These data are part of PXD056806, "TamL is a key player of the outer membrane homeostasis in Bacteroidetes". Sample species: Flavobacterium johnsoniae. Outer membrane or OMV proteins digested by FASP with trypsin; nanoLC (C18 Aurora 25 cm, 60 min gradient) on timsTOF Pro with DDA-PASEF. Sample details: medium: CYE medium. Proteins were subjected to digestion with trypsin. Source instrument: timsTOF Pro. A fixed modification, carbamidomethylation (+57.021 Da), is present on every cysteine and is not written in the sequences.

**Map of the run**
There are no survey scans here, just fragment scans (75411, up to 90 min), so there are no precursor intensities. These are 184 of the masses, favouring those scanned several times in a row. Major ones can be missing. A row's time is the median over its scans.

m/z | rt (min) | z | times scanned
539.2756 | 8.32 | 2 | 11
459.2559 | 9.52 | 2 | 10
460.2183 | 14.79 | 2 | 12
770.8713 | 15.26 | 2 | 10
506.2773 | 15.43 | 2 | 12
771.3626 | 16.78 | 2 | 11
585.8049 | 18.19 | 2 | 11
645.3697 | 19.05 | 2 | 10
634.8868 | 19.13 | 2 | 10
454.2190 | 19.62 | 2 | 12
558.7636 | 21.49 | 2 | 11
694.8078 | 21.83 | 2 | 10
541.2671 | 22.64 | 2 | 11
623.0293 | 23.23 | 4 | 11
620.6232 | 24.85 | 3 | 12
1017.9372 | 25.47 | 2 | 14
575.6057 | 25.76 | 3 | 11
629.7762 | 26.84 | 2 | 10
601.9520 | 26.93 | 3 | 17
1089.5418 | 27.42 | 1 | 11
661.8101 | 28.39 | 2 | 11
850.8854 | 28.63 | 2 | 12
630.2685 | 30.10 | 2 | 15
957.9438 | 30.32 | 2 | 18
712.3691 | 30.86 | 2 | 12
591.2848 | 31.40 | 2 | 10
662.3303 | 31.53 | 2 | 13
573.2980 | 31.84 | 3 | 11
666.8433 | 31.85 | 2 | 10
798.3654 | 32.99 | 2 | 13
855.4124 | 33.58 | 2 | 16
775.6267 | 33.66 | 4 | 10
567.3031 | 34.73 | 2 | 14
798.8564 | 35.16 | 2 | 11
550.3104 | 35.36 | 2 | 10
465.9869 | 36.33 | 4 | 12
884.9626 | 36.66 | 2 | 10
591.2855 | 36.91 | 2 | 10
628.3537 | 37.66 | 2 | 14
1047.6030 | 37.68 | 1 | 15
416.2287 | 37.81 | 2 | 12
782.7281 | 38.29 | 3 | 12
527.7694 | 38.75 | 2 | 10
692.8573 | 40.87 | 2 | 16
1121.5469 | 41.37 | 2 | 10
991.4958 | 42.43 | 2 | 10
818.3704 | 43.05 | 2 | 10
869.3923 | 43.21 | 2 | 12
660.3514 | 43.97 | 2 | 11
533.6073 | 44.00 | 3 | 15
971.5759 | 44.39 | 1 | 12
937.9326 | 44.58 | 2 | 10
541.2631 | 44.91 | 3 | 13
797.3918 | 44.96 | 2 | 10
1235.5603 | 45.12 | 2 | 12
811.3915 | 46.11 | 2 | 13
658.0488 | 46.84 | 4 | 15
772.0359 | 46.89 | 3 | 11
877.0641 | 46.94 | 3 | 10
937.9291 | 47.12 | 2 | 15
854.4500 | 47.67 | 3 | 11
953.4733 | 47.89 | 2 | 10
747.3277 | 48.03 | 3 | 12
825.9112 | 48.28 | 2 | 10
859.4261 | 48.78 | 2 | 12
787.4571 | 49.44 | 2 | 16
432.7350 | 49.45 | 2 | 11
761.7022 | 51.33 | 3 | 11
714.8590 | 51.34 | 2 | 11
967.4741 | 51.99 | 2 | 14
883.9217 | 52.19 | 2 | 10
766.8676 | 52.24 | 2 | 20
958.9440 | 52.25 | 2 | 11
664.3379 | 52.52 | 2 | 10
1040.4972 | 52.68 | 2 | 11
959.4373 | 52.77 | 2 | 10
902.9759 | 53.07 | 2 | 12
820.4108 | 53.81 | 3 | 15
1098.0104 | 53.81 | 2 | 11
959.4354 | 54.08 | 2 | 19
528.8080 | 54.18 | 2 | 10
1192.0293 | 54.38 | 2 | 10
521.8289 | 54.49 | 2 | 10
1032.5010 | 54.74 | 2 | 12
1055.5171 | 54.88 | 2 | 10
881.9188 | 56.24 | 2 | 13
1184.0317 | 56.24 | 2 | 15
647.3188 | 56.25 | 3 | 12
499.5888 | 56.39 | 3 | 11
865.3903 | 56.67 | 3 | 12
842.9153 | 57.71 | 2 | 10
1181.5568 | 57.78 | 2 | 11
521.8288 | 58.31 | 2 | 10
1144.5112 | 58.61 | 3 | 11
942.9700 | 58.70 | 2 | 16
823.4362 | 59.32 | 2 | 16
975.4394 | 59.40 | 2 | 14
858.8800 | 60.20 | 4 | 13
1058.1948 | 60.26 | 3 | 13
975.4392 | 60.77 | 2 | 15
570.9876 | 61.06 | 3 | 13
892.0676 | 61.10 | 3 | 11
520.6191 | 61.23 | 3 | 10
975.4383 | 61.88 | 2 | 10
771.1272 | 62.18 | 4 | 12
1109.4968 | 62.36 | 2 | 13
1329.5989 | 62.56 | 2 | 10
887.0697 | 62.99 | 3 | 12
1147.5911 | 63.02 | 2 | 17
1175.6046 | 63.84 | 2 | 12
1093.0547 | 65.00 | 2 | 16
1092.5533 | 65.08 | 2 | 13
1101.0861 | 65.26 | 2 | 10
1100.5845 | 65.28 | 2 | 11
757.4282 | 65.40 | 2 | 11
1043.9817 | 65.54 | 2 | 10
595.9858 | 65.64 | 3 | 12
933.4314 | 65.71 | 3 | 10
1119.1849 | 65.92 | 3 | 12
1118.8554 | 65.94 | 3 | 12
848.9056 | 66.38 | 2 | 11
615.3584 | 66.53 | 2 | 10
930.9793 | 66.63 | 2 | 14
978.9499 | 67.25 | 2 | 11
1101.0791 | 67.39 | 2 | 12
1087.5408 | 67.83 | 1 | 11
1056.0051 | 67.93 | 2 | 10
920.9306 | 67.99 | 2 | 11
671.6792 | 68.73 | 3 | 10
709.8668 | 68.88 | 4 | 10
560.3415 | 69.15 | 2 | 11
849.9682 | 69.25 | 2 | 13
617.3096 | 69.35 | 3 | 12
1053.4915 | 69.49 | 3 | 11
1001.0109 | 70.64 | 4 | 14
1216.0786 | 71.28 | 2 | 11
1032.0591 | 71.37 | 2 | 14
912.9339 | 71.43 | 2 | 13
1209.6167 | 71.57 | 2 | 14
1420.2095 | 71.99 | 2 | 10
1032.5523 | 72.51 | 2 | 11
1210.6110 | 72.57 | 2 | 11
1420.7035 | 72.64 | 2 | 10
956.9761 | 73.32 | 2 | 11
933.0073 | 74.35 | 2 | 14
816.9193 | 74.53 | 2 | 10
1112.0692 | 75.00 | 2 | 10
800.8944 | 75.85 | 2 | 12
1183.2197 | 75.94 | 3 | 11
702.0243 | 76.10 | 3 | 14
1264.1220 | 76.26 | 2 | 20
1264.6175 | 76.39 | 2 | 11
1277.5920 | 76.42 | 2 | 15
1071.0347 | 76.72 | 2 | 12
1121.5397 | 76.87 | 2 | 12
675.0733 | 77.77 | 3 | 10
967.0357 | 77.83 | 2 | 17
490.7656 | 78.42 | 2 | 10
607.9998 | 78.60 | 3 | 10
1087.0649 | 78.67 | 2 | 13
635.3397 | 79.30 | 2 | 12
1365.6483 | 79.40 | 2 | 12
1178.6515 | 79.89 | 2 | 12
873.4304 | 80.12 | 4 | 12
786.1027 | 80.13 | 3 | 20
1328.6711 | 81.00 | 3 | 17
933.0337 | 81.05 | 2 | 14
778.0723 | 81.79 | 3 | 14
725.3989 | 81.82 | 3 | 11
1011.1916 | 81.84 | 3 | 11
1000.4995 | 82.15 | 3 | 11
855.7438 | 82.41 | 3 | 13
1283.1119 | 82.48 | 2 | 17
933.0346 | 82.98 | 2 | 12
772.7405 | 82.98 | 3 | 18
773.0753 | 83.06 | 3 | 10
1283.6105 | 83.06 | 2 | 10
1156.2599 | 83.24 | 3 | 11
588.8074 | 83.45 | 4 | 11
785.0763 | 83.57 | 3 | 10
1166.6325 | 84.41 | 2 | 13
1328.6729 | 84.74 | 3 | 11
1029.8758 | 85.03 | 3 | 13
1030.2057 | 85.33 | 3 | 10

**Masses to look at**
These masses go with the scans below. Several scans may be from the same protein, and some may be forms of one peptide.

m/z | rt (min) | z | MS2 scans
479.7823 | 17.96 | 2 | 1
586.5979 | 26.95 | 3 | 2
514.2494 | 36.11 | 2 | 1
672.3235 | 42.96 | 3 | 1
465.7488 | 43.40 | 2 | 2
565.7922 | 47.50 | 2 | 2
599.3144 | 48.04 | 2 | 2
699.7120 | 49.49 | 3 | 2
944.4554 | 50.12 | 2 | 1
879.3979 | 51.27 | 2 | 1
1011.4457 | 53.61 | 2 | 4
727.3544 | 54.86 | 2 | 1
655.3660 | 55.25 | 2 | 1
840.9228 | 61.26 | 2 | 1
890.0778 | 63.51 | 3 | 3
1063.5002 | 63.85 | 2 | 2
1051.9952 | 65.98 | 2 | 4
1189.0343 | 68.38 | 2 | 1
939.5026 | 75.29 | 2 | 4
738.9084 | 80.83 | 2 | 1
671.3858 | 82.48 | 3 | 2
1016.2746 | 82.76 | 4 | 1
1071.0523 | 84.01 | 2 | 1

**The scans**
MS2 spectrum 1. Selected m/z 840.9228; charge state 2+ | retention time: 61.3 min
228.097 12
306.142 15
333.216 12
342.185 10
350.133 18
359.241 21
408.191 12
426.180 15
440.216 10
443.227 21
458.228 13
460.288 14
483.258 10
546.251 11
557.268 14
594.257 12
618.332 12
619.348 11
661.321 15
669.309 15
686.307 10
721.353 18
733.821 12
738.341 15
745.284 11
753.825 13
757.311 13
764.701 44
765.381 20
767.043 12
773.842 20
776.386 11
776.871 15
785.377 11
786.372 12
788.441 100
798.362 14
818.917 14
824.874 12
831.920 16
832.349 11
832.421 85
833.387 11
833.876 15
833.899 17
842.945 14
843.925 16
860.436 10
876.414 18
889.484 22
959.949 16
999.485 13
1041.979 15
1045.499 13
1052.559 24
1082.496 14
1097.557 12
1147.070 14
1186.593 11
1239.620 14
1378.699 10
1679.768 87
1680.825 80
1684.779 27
Labelled peaks: [(359.241, "y(3)"), (618.332, "y(6)"), (788.441, "y(8)"), (889.484, "y(9)"), (1052.559, "y(10)"), (443.227, "b(4)"), (661.321, "y(13)-H2O++"), (1045.499, "b(10)-H2O"), (831.920, "parent-H2O++"), (832.421, "parent-NH3++"), (1680.825, "parent"), (350.133, "internal GEY")]
Best match: INNTGEYTGIGAMIAR
Certainty: 0.90

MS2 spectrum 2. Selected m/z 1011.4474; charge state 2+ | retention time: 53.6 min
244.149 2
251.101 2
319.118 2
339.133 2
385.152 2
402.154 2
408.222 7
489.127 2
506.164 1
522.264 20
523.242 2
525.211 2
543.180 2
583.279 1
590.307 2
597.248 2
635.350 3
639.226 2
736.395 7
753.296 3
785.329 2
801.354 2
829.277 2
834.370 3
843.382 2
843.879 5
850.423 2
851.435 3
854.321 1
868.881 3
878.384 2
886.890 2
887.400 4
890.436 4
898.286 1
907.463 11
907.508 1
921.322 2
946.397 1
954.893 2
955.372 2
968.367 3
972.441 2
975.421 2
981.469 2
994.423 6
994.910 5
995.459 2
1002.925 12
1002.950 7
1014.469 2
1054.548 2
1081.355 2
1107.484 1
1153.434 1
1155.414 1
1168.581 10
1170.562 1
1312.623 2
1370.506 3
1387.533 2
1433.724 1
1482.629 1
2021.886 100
Labelled peaks: [(408.222, "y(3)"), (522.264, "y(4)"), (635.350, "y(5)"), (736.395, "y(6)"), (907.463, "y(8)"), (1054.548, "y(9)"), (1168.581, "y(10)"), (251.101, "b(2)"), (639.226, "b(6)"), (854.321, "b(8)"), (968.367, "b(9)"), (1387.533, "b(13)"), (890.436, "y(8)-NH3"), (834.370, "y(15)-NH3++"), (1155.414, "b(11)-NH3"), (1370.506, "b(13)-NH3"), (1482.629, "b(14)-H2O"), (1002.925, "parent-NH3++"), (2021.886, "parent")]
Best match: SYSEGDNTNFGNTINFNK
Certainty: 0.99

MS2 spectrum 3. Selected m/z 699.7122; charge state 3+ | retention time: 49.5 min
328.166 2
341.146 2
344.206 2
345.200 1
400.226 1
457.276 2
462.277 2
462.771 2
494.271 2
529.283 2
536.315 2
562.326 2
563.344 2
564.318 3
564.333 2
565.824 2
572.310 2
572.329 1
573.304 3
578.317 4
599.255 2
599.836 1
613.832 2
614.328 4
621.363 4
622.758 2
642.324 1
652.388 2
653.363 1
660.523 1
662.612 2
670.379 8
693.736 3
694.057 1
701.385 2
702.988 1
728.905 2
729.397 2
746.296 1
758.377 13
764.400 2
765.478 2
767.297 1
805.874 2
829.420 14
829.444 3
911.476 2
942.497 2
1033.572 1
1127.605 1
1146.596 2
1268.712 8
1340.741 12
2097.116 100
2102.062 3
Labelled peaks: [(400.226, "y(4)"), (572.310, "y(6)"), (758.377, "y(8)"), (829.420, "y(9)"), (942.497, "y(10)"), (1146.596, "y(12)"), (642.324, "b(6)"), (578.317, "b(11)++"), (1268.712, "b(12)"), (670.379, "b(13)++"), (1340.741, "y(14)-H2O"), (2097.116, "parent")]
Best match: ADGNRKPVIGFIAGETAPAGR
Certainty: 0.90

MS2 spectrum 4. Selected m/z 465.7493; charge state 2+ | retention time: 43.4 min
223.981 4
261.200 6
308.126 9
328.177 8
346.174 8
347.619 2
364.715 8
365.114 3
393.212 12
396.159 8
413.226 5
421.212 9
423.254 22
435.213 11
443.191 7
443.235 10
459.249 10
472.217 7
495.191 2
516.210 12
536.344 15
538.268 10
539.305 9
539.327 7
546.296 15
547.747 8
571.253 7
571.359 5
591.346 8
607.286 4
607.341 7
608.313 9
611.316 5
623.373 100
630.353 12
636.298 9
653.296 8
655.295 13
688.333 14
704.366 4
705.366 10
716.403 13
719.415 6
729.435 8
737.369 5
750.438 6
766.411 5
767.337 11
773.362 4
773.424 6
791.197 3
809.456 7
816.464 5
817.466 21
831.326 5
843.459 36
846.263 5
Labelled peaks: [(423.254, "y(3)"), (536.344, "y(4)"), (623.373, "y(5)"), (843.459, "y(7)"), (308.126, "b(3)"), (413.226, "y(7)-H2O++"), (653.296, "b(6)-H2O")]
Best match: SGYSLYIK
Certainty: 0.99

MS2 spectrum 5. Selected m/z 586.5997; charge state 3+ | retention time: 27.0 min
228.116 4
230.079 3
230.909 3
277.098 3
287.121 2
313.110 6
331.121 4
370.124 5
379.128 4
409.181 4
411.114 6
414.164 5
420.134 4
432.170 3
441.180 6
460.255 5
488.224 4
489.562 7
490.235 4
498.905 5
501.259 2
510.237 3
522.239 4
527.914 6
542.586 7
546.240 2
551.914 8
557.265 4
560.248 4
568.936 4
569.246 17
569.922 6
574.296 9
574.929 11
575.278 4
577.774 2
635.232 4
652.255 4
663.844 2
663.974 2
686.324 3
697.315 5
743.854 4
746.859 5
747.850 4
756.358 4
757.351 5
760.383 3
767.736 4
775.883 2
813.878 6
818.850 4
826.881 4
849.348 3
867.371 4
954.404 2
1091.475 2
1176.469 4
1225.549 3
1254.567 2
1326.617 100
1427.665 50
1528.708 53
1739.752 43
Labelled peaks: none
Best match: unknown

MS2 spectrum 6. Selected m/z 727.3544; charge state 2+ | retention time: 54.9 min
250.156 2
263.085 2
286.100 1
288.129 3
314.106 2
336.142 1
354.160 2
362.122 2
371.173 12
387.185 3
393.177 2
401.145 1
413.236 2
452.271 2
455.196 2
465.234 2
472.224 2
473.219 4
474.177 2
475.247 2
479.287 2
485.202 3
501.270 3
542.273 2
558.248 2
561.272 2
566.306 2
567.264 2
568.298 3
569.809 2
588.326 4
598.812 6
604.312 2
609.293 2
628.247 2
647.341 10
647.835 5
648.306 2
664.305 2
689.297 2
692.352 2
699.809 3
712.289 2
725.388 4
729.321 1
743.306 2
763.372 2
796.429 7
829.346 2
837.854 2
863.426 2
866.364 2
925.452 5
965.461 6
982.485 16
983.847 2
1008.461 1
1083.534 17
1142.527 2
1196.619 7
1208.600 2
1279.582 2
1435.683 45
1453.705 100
Labelled peaks: [(475.247, "y(3)"), (588.326, "y(4)"), (725.388, "y(5)"), (796.429, "y(6)"), (925.452, "y(7)"), (982.485, "y(8)"), (1083.534, "y(9)"), (542.273, "y(9)++"), (1196.619, "y(10)"), (598.812, "y(10)++"), (647.341, "y(11)++"), (371.173, "b(3)"), (472.224, "b(4)"), (729.321, "b(7)"), (1142.527, "b(10)"), (1279.582, "b(11)"), (965.461, "y(8)-NH3"), (1453.705, "parent")]
Best match: CPITGEAHLYHR
Certainty: 0.99

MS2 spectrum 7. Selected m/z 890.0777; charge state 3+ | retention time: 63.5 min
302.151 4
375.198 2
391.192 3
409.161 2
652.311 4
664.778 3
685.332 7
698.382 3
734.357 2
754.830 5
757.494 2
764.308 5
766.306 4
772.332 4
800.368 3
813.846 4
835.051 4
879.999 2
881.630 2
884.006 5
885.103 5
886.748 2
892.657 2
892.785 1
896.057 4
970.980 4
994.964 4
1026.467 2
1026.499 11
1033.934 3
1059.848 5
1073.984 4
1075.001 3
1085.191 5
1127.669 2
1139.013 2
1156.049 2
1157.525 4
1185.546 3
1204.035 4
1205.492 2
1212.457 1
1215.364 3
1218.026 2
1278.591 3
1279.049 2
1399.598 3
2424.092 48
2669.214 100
Labelled peaks: [(375.198, "y(3)"), (685.332, "y(5)"), (1026.499, "y(8)"), (994.964, "y(16)++"), (2424.092, "y(21)"), (302.151, "b(3)"), (772.332, "b(14)++"), (1073.984, "b(19)++"), (1204.035, "y(21)-NH3++"), (1139.013, "b(20)-NH3++")]
Best match: IMGGYGTDDRYEANVNLNYFNNK
Certainty: 0.90

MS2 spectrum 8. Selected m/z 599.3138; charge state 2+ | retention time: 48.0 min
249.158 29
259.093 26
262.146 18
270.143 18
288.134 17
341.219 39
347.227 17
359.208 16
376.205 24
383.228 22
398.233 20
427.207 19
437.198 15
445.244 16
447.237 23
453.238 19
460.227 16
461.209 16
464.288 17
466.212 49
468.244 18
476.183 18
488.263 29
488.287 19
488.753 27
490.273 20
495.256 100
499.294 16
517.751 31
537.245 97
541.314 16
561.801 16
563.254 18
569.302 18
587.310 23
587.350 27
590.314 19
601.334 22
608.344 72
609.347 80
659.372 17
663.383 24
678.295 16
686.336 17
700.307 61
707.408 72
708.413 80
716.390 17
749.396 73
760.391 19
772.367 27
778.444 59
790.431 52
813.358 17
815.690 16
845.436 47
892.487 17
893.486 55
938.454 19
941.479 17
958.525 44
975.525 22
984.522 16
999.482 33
Labelled peaks: [(495.256, "y(4)"), (608.344, "y(5)"), (707.408, "y(6)"), (778.444, "y(7)"), (892.487, "y(8)"), (975.525, "y(9)-H2O"), (488.263, "y(9)-H2O++"), (561.801, "y(10)-H2O++"), (288.134, "b(3)-H2O"), (590.314, "parent-H2O++")]
Best match: GFTNAVLYNAK
Certainty: 0.99

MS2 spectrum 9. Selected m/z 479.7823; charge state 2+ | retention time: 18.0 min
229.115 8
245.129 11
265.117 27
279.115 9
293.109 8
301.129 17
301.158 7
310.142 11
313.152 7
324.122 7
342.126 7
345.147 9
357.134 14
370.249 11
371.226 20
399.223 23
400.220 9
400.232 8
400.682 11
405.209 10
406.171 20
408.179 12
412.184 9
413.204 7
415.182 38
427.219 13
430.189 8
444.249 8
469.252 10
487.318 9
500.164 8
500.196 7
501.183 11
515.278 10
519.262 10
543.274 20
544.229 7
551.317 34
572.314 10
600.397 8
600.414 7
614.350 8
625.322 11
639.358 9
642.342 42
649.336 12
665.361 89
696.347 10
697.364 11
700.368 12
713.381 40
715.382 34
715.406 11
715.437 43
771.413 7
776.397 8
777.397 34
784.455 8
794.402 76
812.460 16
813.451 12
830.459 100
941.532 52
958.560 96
Labelled peaks: [(487.318, "y(5)"), (600.414, "y(6)"), (715.437, "y(7)"), (830.459, "y(8)"), (543.274, "b(5)"), (642.342, "b(6)"), (713.381, "b(7)"), (812.460, "b(8)"), (813.451, "y(8)-NH3"), (342.126, "b(3)-NH3"), (625.322, "b(6)-NH3"), (696.347, "b(7)-NH3"), (515.278, "a(5)"), (614.350, "a(6)"), (784.455, "a(8)"), (958.560, "parent"), (399.223, "internal DIAV"), (415.182, "internal DDIA")]
Best match: KDDIAVAVK
Certainty: 0.99

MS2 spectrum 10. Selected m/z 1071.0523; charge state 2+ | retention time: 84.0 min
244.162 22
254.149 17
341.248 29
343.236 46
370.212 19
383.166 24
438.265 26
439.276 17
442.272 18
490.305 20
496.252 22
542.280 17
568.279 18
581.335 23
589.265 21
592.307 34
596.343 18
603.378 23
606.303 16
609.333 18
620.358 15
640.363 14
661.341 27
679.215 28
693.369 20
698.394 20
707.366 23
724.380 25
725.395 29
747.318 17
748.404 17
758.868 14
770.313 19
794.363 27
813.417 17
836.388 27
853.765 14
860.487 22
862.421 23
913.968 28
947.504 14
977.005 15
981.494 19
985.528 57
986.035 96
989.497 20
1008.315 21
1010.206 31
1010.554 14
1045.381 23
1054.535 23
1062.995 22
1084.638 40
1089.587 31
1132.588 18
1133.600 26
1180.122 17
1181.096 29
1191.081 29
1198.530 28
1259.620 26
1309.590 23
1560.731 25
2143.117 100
Labelled peaks: [(244.162, "y(2)"), (343.236, "y(3)"), (490.305, "y(4)"), (603.378, "y(5)"), (985.528, "y(18)++"), (383.166, "b(5)"), (496.252, "b(6)"), (609.333, "b(7)"), (977.005, "y(18)-NH3++"), (592.307, "b(7)-NH3"), (986.035, "y(18)++ isotope")]
Best match: GNPGGLLNEAIDICNLFVPK
Certainty: 0.90

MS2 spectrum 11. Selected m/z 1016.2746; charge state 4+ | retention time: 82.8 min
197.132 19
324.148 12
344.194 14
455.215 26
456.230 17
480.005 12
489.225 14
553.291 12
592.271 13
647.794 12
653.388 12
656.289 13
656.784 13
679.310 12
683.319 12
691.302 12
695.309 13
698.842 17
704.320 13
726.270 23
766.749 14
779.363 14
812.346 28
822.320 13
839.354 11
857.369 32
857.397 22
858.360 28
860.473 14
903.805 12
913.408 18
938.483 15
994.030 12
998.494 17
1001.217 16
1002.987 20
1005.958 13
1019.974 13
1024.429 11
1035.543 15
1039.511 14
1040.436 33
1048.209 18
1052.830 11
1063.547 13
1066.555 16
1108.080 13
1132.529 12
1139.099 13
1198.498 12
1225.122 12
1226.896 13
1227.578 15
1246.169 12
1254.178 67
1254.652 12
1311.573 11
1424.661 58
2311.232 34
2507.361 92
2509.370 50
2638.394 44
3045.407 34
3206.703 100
Labelled peaks: [(553.291, "y(10)++"), (2311.232, "y(21)"), (2507.361, "y(23)"), (1254.178, "y(23)++"), (2638.394, "y(24)"), (857.369, "b(7)"), (1311.573, "b(12)"), (1424.661, "b(13)"), (726.270, "b(6)-H2O"), (839.354, "b(7)-H2O"), (1024.429, "b(9)-NH3")]
Best match: YDYSNTLPSAAQLMPVVNLNNPLNTIIGNPDLHPVEK
Certainty: 0.60
Alternatives: anything else - 0.40

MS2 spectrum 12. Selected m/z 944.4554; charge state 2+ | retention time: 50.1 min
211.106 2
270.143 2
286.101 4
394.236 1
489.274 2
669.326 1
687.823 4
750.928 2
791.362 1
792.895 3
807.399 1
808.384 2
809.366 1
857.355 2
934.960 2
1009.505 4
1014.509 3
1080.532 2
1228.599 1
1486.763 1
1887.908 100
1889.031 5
Labelled peaks: [(807.399, "y(7)"), (1009.505, "y(9)"), (1080.532, "y(10)"), (792.895, "y(14)++"), (808.384, "b(7)"), (286.101, "b(3)-H2O")]
Best match: DSTVIEYATTDKNGAFR
Certainty: 0.90

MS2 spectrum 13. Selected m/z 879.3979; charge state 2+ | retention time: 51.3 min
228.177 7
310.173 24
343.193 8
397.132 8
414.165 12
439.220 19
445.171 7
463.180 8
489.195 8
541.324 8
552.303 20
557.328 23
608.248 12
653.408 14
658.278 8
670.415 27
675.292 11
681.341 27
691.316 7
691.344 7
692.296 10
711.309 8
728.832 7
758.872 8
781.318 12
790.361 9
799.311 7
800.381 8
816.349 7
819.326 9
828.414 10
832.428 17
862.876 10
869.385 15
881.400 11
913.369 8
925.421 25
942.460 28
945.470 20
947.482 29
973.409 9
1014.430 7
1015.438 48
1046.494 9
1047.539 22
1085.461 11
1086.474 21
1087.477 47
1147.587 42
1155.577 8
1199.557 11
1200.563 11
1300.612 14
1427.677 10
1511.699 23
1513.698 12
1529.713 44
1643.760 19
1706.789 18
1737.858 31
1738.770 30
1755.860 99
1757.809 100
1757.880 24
Labelled peaks: [(310.173, "y(2)"), (439.220, "y(3)"), (552.303, "y(4)"), (681.341, "y(5)"), (828.414, "y(6)"), (942.460, "y(7)"), (1155.577, "y(9)"), (1427.677, "y(12)"), (1643.760, "y(14)"), (489.195, "b(5)"), (816.349, "b(8)"), (925.421, "y(7)-NH3"), (414.165, "b(4)-H2O"), (799.311, "b(8)-NH3"), (913.369, "b(9)-NH3"), (1757.809, "parent")]
Best match: NESTGNNVNFELEYK
Certainty: 0.99

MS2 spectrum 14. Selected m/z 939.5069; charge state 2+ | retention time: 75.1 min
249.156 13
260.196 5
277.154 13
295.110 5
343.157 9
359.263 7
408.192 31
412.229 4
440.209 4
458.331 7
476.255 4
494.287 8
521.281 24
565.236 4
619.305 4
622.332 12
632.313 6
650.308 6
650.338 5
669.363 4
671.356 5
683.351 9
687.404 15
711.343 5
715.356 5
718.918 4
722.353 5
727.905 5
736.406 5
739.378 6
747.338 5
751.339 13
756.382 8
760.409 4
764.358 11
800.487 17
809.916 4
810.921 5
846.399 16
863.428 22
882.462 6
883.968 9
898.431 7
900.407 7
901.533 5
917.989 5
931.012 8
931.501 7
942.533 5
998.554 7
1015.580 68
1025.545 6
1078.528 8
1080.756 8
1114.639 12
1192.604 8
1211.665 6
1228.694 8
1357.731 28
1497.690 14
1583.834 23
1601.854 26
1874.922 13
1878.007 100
Labelled peaks: [(260.196, "y(2)"), (359.263, "y(3)"), (458.331, "y(4)"), (687.404, "y(6)"), (800.487, "y(7)"), (901.533, "y(8)"), (1015.580, "y(9)"), (1114.639, "y(10)"), (1228.694, "y(11)"), (1357.731, "y(12)"), (1601.854, "y(14)"), (277.154, "b(2)"), (408.192, "b(3)"), (521.281, "b(4)"), (764.358, "b(6)"), (863.428, "b(7)"), (1078.528, "b(9)"), (998.554, "y(9)-NH3"), (1211.665, "y(11)-NH3"), (1583.834, "y(14)-H2O"), (632.313, "b(5)-H2O"), (747.338, "b(6)-NH3"), (846.399, "b(7)-NH3"), (249.156, "a(2)"), (1878.007, "parent"), (295.110, "internal YM")]
Best match: LYMIENVNTLNDVVIK
Certainty: 0.99

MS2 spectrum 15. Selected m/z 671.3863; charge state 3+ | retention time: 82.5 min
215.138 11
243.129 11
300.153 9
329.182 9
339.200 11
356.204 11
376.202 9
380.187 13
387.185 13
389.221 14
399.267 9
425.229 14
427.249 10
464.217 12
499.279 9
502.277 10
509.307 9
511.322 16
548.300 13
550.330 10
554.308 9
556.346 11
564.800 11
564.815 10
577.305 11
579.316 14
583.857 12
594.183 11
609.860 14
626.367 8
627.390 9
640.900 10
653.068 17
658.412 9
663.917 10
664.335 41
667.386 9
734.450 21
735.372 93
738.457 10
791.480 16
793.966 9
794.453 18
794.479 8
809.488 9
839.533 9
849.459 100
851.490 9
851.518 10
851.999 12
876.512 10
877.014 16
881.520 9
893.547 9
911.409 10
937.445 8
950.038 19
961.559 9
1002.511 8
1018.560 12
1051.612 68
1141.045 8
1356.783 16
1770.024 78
Labelled peaks: [(464.217, "y(4)"), (577.305, "y(5)"), (664.335, "y(6)"), (735.372, "y(7)"), (1018.560, "y(10)"), (1770.024, "y(17)"), (950.038, "y(18)++"), (427.249, "b(4)"), (1051.612, "b(10)"), (564.815, "y(11)-H2O++"), (876.512, "y(17)-H2O++"), (877.014, "y(17)-NH3++"), (215.138, "a(2)"), (300.153, "internal LEG"), (339.200, "internal PLQ"), (387.185, "internal SLEG"), (509.307, "internal PLQGI")]
Best match: IEALKTPLQGIIASLEGMK
Certainty: 0.99

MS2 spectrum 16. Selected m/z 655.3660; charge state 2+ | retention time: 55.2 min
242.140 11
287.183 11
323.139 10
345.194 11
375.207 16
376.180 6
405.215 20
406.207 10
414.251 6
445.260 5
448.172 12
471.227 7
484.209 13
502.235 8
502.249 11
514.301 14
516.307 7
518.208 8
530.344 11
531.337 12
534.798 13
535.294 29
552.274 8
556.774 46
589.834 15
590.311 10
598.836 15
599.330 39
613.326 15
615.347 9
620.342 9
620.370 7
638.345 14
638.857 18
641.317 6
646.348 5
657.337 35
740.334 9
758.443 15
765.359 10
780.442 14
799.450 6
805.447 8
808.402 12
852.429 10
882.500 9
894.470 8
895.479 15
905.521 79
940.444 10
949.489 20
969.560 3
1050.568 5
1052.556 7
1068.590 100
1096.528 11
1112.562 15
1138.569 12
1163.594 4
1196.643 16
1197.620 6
Labelled peaks: [(530.344, "y(4)"), (758.443, "y(6)"), (905.521, "y(7)"), (1068.590, "y(8)"), (534.798, "y(8)++"), (1196.643, "y(9)"), (598.836, "y(9)++"), (405.215, "b(3)"), (552.274, "b(4)"), (1050.568, "y(8)-H2O"), (590.311, "y(9)-NH3++")]
Best match: IQYFLDNLKR
Certainty: 0.98

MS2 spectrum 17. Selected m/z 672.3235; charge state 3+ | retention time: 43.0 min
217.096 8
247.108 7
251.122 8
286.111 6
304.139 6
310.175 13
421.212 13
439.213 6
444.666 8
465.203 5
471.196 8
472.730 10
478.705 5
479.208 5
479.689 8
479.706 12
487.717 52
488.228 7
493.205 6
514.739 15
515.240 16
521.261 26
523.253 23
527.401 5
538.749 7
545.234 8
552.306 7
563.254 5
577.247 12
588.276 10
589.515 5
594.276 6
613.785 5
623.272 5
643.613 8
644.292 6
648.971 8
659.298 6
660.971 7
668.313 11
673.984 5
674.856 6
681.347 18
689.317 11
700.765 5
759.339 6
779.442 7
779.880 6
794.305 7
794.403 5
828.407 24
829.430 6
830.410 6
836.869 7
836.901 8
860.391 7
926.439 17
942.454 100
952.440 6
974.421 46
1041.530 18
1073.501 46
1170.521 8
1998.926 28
Compared with scan 13, the neutral mass is about 257.17 Da heavier. The peaks in common include scan 13's y(2), y(3), y(4), y(5), y(6) and y(7). Shifted by that mass: that scan's b(8) to 1073.501 (b(10) here).
Labelled peaks: [(310.175, "y(2)"), (439.213, "y(3)"), (552.306, "y(4)"), (681.347, "y(5)"), (828.407, "y(6)"), (942.454, "y(7)"), (1041.530, "y(8)"), (521.261, "y(8)++"), (251.122, "b(4)++"), (588.276, "b(5)"), (689.317, "b(6)"), (860.391, "b(8)"), (974.421, "b(9)"), (487.717, "b(9)++"), (1073.501, "b(10)"), (594.276, "b(11)++"), (421.212, "y(3)-H2O"), (478.705, "b(9)-H2O++"), (479.208, "b(9)-NH3++"), (1170.521, "b(11)-NH3"), (659.298, "b(12)-NH3++"), (779.880, "b(14)-H2O++")]
Best match: TRNESTGNNVNFELEYK
Certainty: 0.99

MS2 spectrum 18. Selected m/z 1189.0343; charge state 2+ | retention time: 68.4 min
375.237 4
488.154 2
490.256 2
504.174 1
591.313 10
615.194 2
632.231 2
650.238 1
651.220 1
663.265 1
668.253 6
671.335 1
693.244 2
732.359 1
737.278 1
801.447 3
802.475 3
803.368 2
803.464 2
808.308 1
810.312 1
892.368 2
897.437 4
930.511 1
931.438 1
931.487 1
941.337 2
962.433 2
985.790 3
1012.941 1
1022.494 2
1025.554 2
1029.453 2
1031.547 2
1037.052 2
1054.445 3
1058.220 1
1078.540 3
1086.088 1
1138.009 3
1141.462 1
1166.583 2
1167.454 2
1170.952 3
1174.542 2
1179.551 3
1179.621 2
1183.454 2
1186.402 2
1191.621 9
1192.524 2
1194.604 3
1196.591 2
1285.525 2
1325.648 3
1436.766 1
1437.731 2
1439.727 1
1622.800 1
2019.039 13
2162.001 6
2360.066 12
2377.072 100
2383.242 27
Labelled peaks: [(375.237, "y(3)"), (490.256, "y(4)"), (591.313, "y(5)"), (801.447, "y(7)"), (1031.547, "y(9)"), (1194.604, "y(10)"), (1622.800, "y(14)"), (2162.001, "y(19)"), (668.253, "b(6)"), (941.337, "b(9)"), (1054.445, "b(10)"), (1183.454, "b(11)"), (1029.453, "y(18)-NH3++"), (488.154, "b(5)-NH3"), (650.238, "b(6)-H2O"), (651.220, "b(6)-NH3"), (737.278, "b(7)-H2O"), (808.308, "b(8)-H2O"), (2377.072, "parent")]
Best match: NTSDSYSADIEYTEPITDSLR
Certainty: 0.99

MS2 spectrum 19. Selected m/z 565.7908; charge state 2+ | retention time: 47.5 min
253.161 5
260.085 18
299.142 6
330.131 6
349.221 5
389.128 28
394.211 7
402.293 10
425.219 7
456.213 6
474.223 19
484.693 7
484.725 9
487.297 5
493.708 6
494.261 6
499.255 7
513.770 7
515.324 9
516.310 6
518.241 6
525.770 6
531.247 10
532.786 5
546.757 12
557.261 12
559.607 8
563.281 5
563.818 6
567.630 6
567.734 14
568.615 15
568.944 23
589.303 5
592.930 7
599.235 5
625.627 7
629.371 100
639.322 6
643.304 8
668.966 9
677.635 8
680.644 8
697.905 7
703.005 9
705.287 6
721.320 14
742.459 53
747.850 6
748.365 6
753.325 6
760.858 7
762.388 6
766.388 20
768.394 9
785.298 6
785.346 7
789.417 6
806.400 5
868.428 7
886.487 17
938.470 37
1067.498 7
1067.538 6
Labelled peaks: [(515.324, "y(4)"), (629.371, "y(5)"), (742.459, "y(6)"), (260.085, "b(3)"), (389.128, "b(4)"), (513.770, "y(9)-NH3++"), (599.235, "b(6)-NH3"), (938.470, "b(9)-H2O")]
Best match: SGDEINNLIR
Certainty: 0.90

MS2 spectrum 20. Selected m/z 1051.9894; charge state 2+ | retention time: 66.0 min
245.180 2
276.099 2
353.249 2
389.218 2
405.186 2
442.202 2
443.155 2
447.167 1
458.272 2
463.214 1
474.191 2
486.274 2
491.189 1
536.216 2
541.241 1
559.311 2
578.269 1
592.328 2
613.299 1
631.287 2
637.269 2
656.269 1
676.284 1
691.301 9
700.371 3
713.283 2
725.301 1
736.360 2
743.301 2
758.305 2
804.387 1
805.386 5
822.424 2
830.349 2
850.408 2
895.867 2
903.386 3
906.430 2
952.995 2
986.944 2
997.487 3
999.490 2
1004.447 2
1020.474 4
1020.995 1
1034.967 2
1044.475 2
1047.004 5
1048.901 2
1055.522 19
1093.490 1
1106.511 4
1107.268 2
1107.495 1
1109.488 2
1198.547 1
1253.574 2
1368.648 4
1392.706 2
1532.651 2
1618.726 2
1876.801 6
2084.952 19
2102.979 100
Labelled peaks: [(463.214, "y(4)"), (691.301, "y(6)"), (804.387, "y(7)"), (1106.511, "y(10)"), (1253.574, "y(11)"), (903.386, "y(16)++"), (1876.801, "y(17)"), (486.274, "b(5)"), (736.360, "b(7)"), (850.408, "b(8)"), (997.487, "b(9)"), (1198.547, "b(11)"), (986.944, "y(18)-NH3++"), (2102.979, "parent")]
Best match: LLAMGSYNFSNTINNNDSK
Certainty: 0.90

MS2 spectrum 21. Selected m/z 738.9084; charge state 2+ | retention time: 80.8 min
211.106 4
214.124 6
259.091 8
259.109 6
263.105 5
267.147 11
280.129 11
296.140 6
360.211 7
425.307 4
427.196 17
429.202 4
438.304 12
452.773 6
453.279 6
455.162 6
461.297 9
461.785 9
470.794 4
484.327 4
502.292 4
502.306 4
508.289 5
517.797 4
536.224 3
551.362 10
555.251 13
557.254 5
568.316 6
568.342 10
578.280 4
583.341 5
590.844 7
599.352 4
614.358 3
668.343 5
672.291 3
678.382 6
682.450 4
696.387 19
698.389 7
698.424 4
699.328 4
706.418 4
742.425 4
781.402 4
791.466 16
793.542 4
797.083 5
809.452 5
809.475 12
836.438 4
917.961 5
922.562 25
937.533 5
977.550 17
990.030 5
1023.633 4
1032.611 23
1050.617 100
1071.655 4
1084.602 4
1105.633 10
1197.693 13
Labelled peaks: [(280.129, "y(2)"), (427.196, "y(3)"), (555.251, "y(4)"), (668.343, "y(5)"), (977.550, "y(8)"), (1105.633, "y(9)"), (259.091, "b(2)"), (696.387, "b(6)"), (809.475, "b(7)"), (922.562, "b(8)"), (461.785, "b(8)++"), (1050.617, "b(9)"), (1197.693, "b(10)"), (599.352, "b(10)++"), (263.105, "y(2)-NH3"), (678.382, "b(6)-H2O"), (791.466, "b(7)-H2O"), (452.773, "b(8)-H2O++"), (453.279, "b(8)-NH3++"), (1032.611, "b(9)-H2O"), (590.844, "b(10)-NH3++"), (438.304, "internal LKPV"), (502.306, "internal LLQF"), (698.424, "internal PVLLQF")]
Best match: EELKPVLLQFFN
Certainty: 0.99

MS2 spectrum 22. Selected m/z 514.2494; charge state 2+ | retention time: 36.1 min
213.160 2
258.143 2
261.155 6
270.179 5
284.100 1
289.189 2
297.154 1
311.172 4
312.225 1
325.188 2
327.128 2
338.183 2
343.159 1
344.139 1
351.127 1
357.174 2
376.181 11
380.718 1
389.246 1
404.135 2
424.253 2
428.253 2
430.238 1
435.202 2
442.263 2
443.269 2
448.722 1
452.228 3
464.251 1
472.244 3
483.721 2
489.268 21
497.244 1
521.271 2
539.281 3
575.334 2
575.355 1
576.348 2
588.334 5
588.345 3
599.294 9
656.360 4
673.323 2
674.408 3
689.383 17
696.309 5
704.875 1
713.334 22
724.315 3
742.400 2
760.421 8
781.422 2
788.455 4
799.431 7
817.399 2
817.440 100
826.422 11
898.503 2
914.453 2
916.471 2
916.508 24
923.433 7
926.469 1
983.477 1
Labelled peaks: [(338.183, "y(2)"), (452.228, "y(3)"), (599.294, "y(4)"), (713.334, "y(5)"), (357.174, "y(5)++"), (826.422, "y(6)"), (435.202, "y(3)-NH3"), (696.309, "y(5)-NH3"), (448.722, "y(7)-NH3++"), (297.154, "b(3)-H2O")]
Best match: NSINFNYR
Certainty: 0.99

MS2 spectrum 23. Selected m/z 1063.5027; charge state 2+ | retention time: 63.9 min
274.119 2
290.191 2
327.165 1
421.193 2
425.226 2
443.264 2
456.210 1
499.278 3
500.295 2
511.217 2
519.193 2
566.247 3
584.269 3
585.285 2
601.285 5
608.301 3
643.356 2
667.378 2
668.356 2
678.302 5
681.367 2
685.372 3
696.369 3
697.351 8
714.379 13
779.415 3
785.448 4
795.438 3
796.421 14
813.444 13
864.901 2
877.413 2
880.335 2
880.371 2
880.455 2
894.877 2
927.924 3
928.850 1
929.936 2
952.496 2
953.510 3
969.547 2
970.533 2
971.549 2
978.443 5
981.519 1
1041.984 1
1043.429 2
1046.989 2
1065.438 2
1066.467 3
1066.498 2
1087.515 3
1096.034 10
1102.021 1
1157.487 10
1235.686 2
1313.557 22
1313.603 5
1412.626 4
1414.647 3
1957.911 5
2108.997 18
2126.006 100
Labelled peaks: [(678.302, "y(5)"), (880.371, "y(7)"), (1043.429, "y(8)"), (1157.487, "y(9)"), (1313.557, "y(11)"), (1412.626, "y(12)"), (927.924, "y(16)++"), (978.443, "y(17)++"), (601.285, "b(6)"), (714.379, "b(7)"), (813.444, "b(8)"), (969.547, "b(10)"), (584.269, "b(6)-NH3"), (696.369, "b(7)-H2O"), (697.351, "b(7)-NH3"), (795.438, "b(8)-H2O"), (796.421, "b(8)-NH3"), (952.496, "b(10)-NH3"), (785.448, "a(8)"), (2126.006, "parent")]
Best match: GITQSNLVGVNYSDDWTEK
Certainty: 0.99

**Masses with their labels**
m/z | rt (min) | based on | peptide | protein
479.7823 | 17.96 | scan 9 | KDDIAVAVK | Regulator of protease activity HflC, stomatin/prohibitin superfamily (A0A1M5RKL2)
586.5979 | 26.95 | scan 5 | not assigned | -
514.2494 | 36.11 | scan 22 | NSINFNYR | Outer membrane receptor proteins, mostly Fe transport (A0A1M5UEQ7)
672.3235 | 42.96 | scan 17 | TRNESTGNNVNFELEYK | Outer membrane receptor proteins, mostly Fe transport (A0A1M5UEQ7)
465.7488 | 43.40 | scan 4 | SGYSLYIK | Outer membrane receptor proteins, mostly Fe transport (A0A1M5UEQ7)
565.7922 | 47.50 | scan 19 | SGDEINNLIR | fmt
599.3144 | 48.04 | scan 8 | GFTNAVLYNAK | Outer membrane receptor proteins, mostly Fe transport (A0A1M5UEQ7)
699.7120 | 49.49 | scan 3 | ADGNRKPVIGFIAGETAPAGR | sucD
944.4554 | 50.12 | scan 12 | DSTVIEYATTDKNGAFR | Outer membrane receptor proteins, mostly Fe transport (A0A1M5UEQ7)
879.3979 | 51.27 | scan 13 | NESTGNNVNFELEYK | Outer membrane receptor proteins, mostly Fe transport (A0A1M5UEQ7)
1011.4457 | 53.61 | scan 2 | SYSEGDNTNFGNTINFNK | Outer membrane receptor proteins, mostly Fe transport (A0A1M5UEQ7)
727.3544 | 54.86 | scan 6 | CPITGEAHLYHR | rpmF
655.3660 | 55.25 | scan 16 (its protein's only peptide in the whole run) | IQYFLDNLKR | Crp/Fnr family transcriptional regulator (A0A1J7CKI9) (rests on one peptide)
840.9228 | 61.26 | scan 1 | INNTGEYTGIGAMIAR | Carboxyl-terminal processing peptidase-3 (A5FLB4)
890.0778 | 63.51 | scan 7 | IMGGYGTDDRYEANVNLNYFNNK | Outer membrane receptor proteins, mostly Fe transport (A0A1M5UEQ7)
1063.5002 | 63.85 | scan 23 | GITQSNLVGVNYSDDWTEK | Outer membrane receptor proteins, mostly Fe transport (A0A1M5UEQ7)
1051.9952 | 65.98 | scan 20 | LLAMGSYNFSNTINNNDSK | Outer membrane receptor proteins, mostly Fe transport (A0A1M5UEQ7)
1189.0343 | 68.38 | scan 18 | NTSDSYSADIEYTEPITDSLR | Outer membrane receptor proteins, mostly Fe transport (A0A1M5UEQ7)
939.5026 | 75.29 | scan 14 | LYMIENVNTLNDVVIK | Outer membrane receptor proteins, mostly Fe transport (A0A1M5UEQ7)
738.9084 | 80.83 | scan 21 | EELKPVLLQFFN | Peptidase family S33 (A5FM35)
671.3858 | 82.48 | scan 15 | IEALKTPLQGIIASLEGMK | Peptidase family S33 (A5FM35)
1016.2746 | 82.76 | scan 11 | YDYSNTLPSAAQLMPVVNLNNPLNTIIGNPDLHPVEK (uncertain) | Outer membrane receptor proteins, mostly Fe transport (A0A1M5UEQ7), if the peptide is right
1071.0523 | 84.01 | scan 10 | GNPGGLLNEAIDICNLFVPK | Carboxyl-terminal processing peptidase-3 (A5FLB4)

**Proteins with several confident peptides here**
- Scans 1 and 10: 2 peptides of Carboxyl-terminal processing peptidase-3 (Fjoh_0972, A5FLB4). These scans cover residues 88-103 and 229-248 of its 545 residues.
- Scans 2, 4, 7, 8, 12, 13, 14, 17, 18, 20, 22 and 23: 12 peptides of Outer membrane receptor proteins, mostly Fe transport (SAMN05444388_113112, A0A1M5UEQ7). These scans cover residues 51-67, 105-120, 243-265, 312-349, 369-385, 428-445, 495-515, 664-671, 679-686 and 751-761 of its 920 residues. Scan 11 may belong here too.
- Scans 15 and 21: 2 peptides of Peptidase family S33 (Fjoh_0693, A5FM35). These scans cover residues 171-189 and 247-258 of its 258 residues.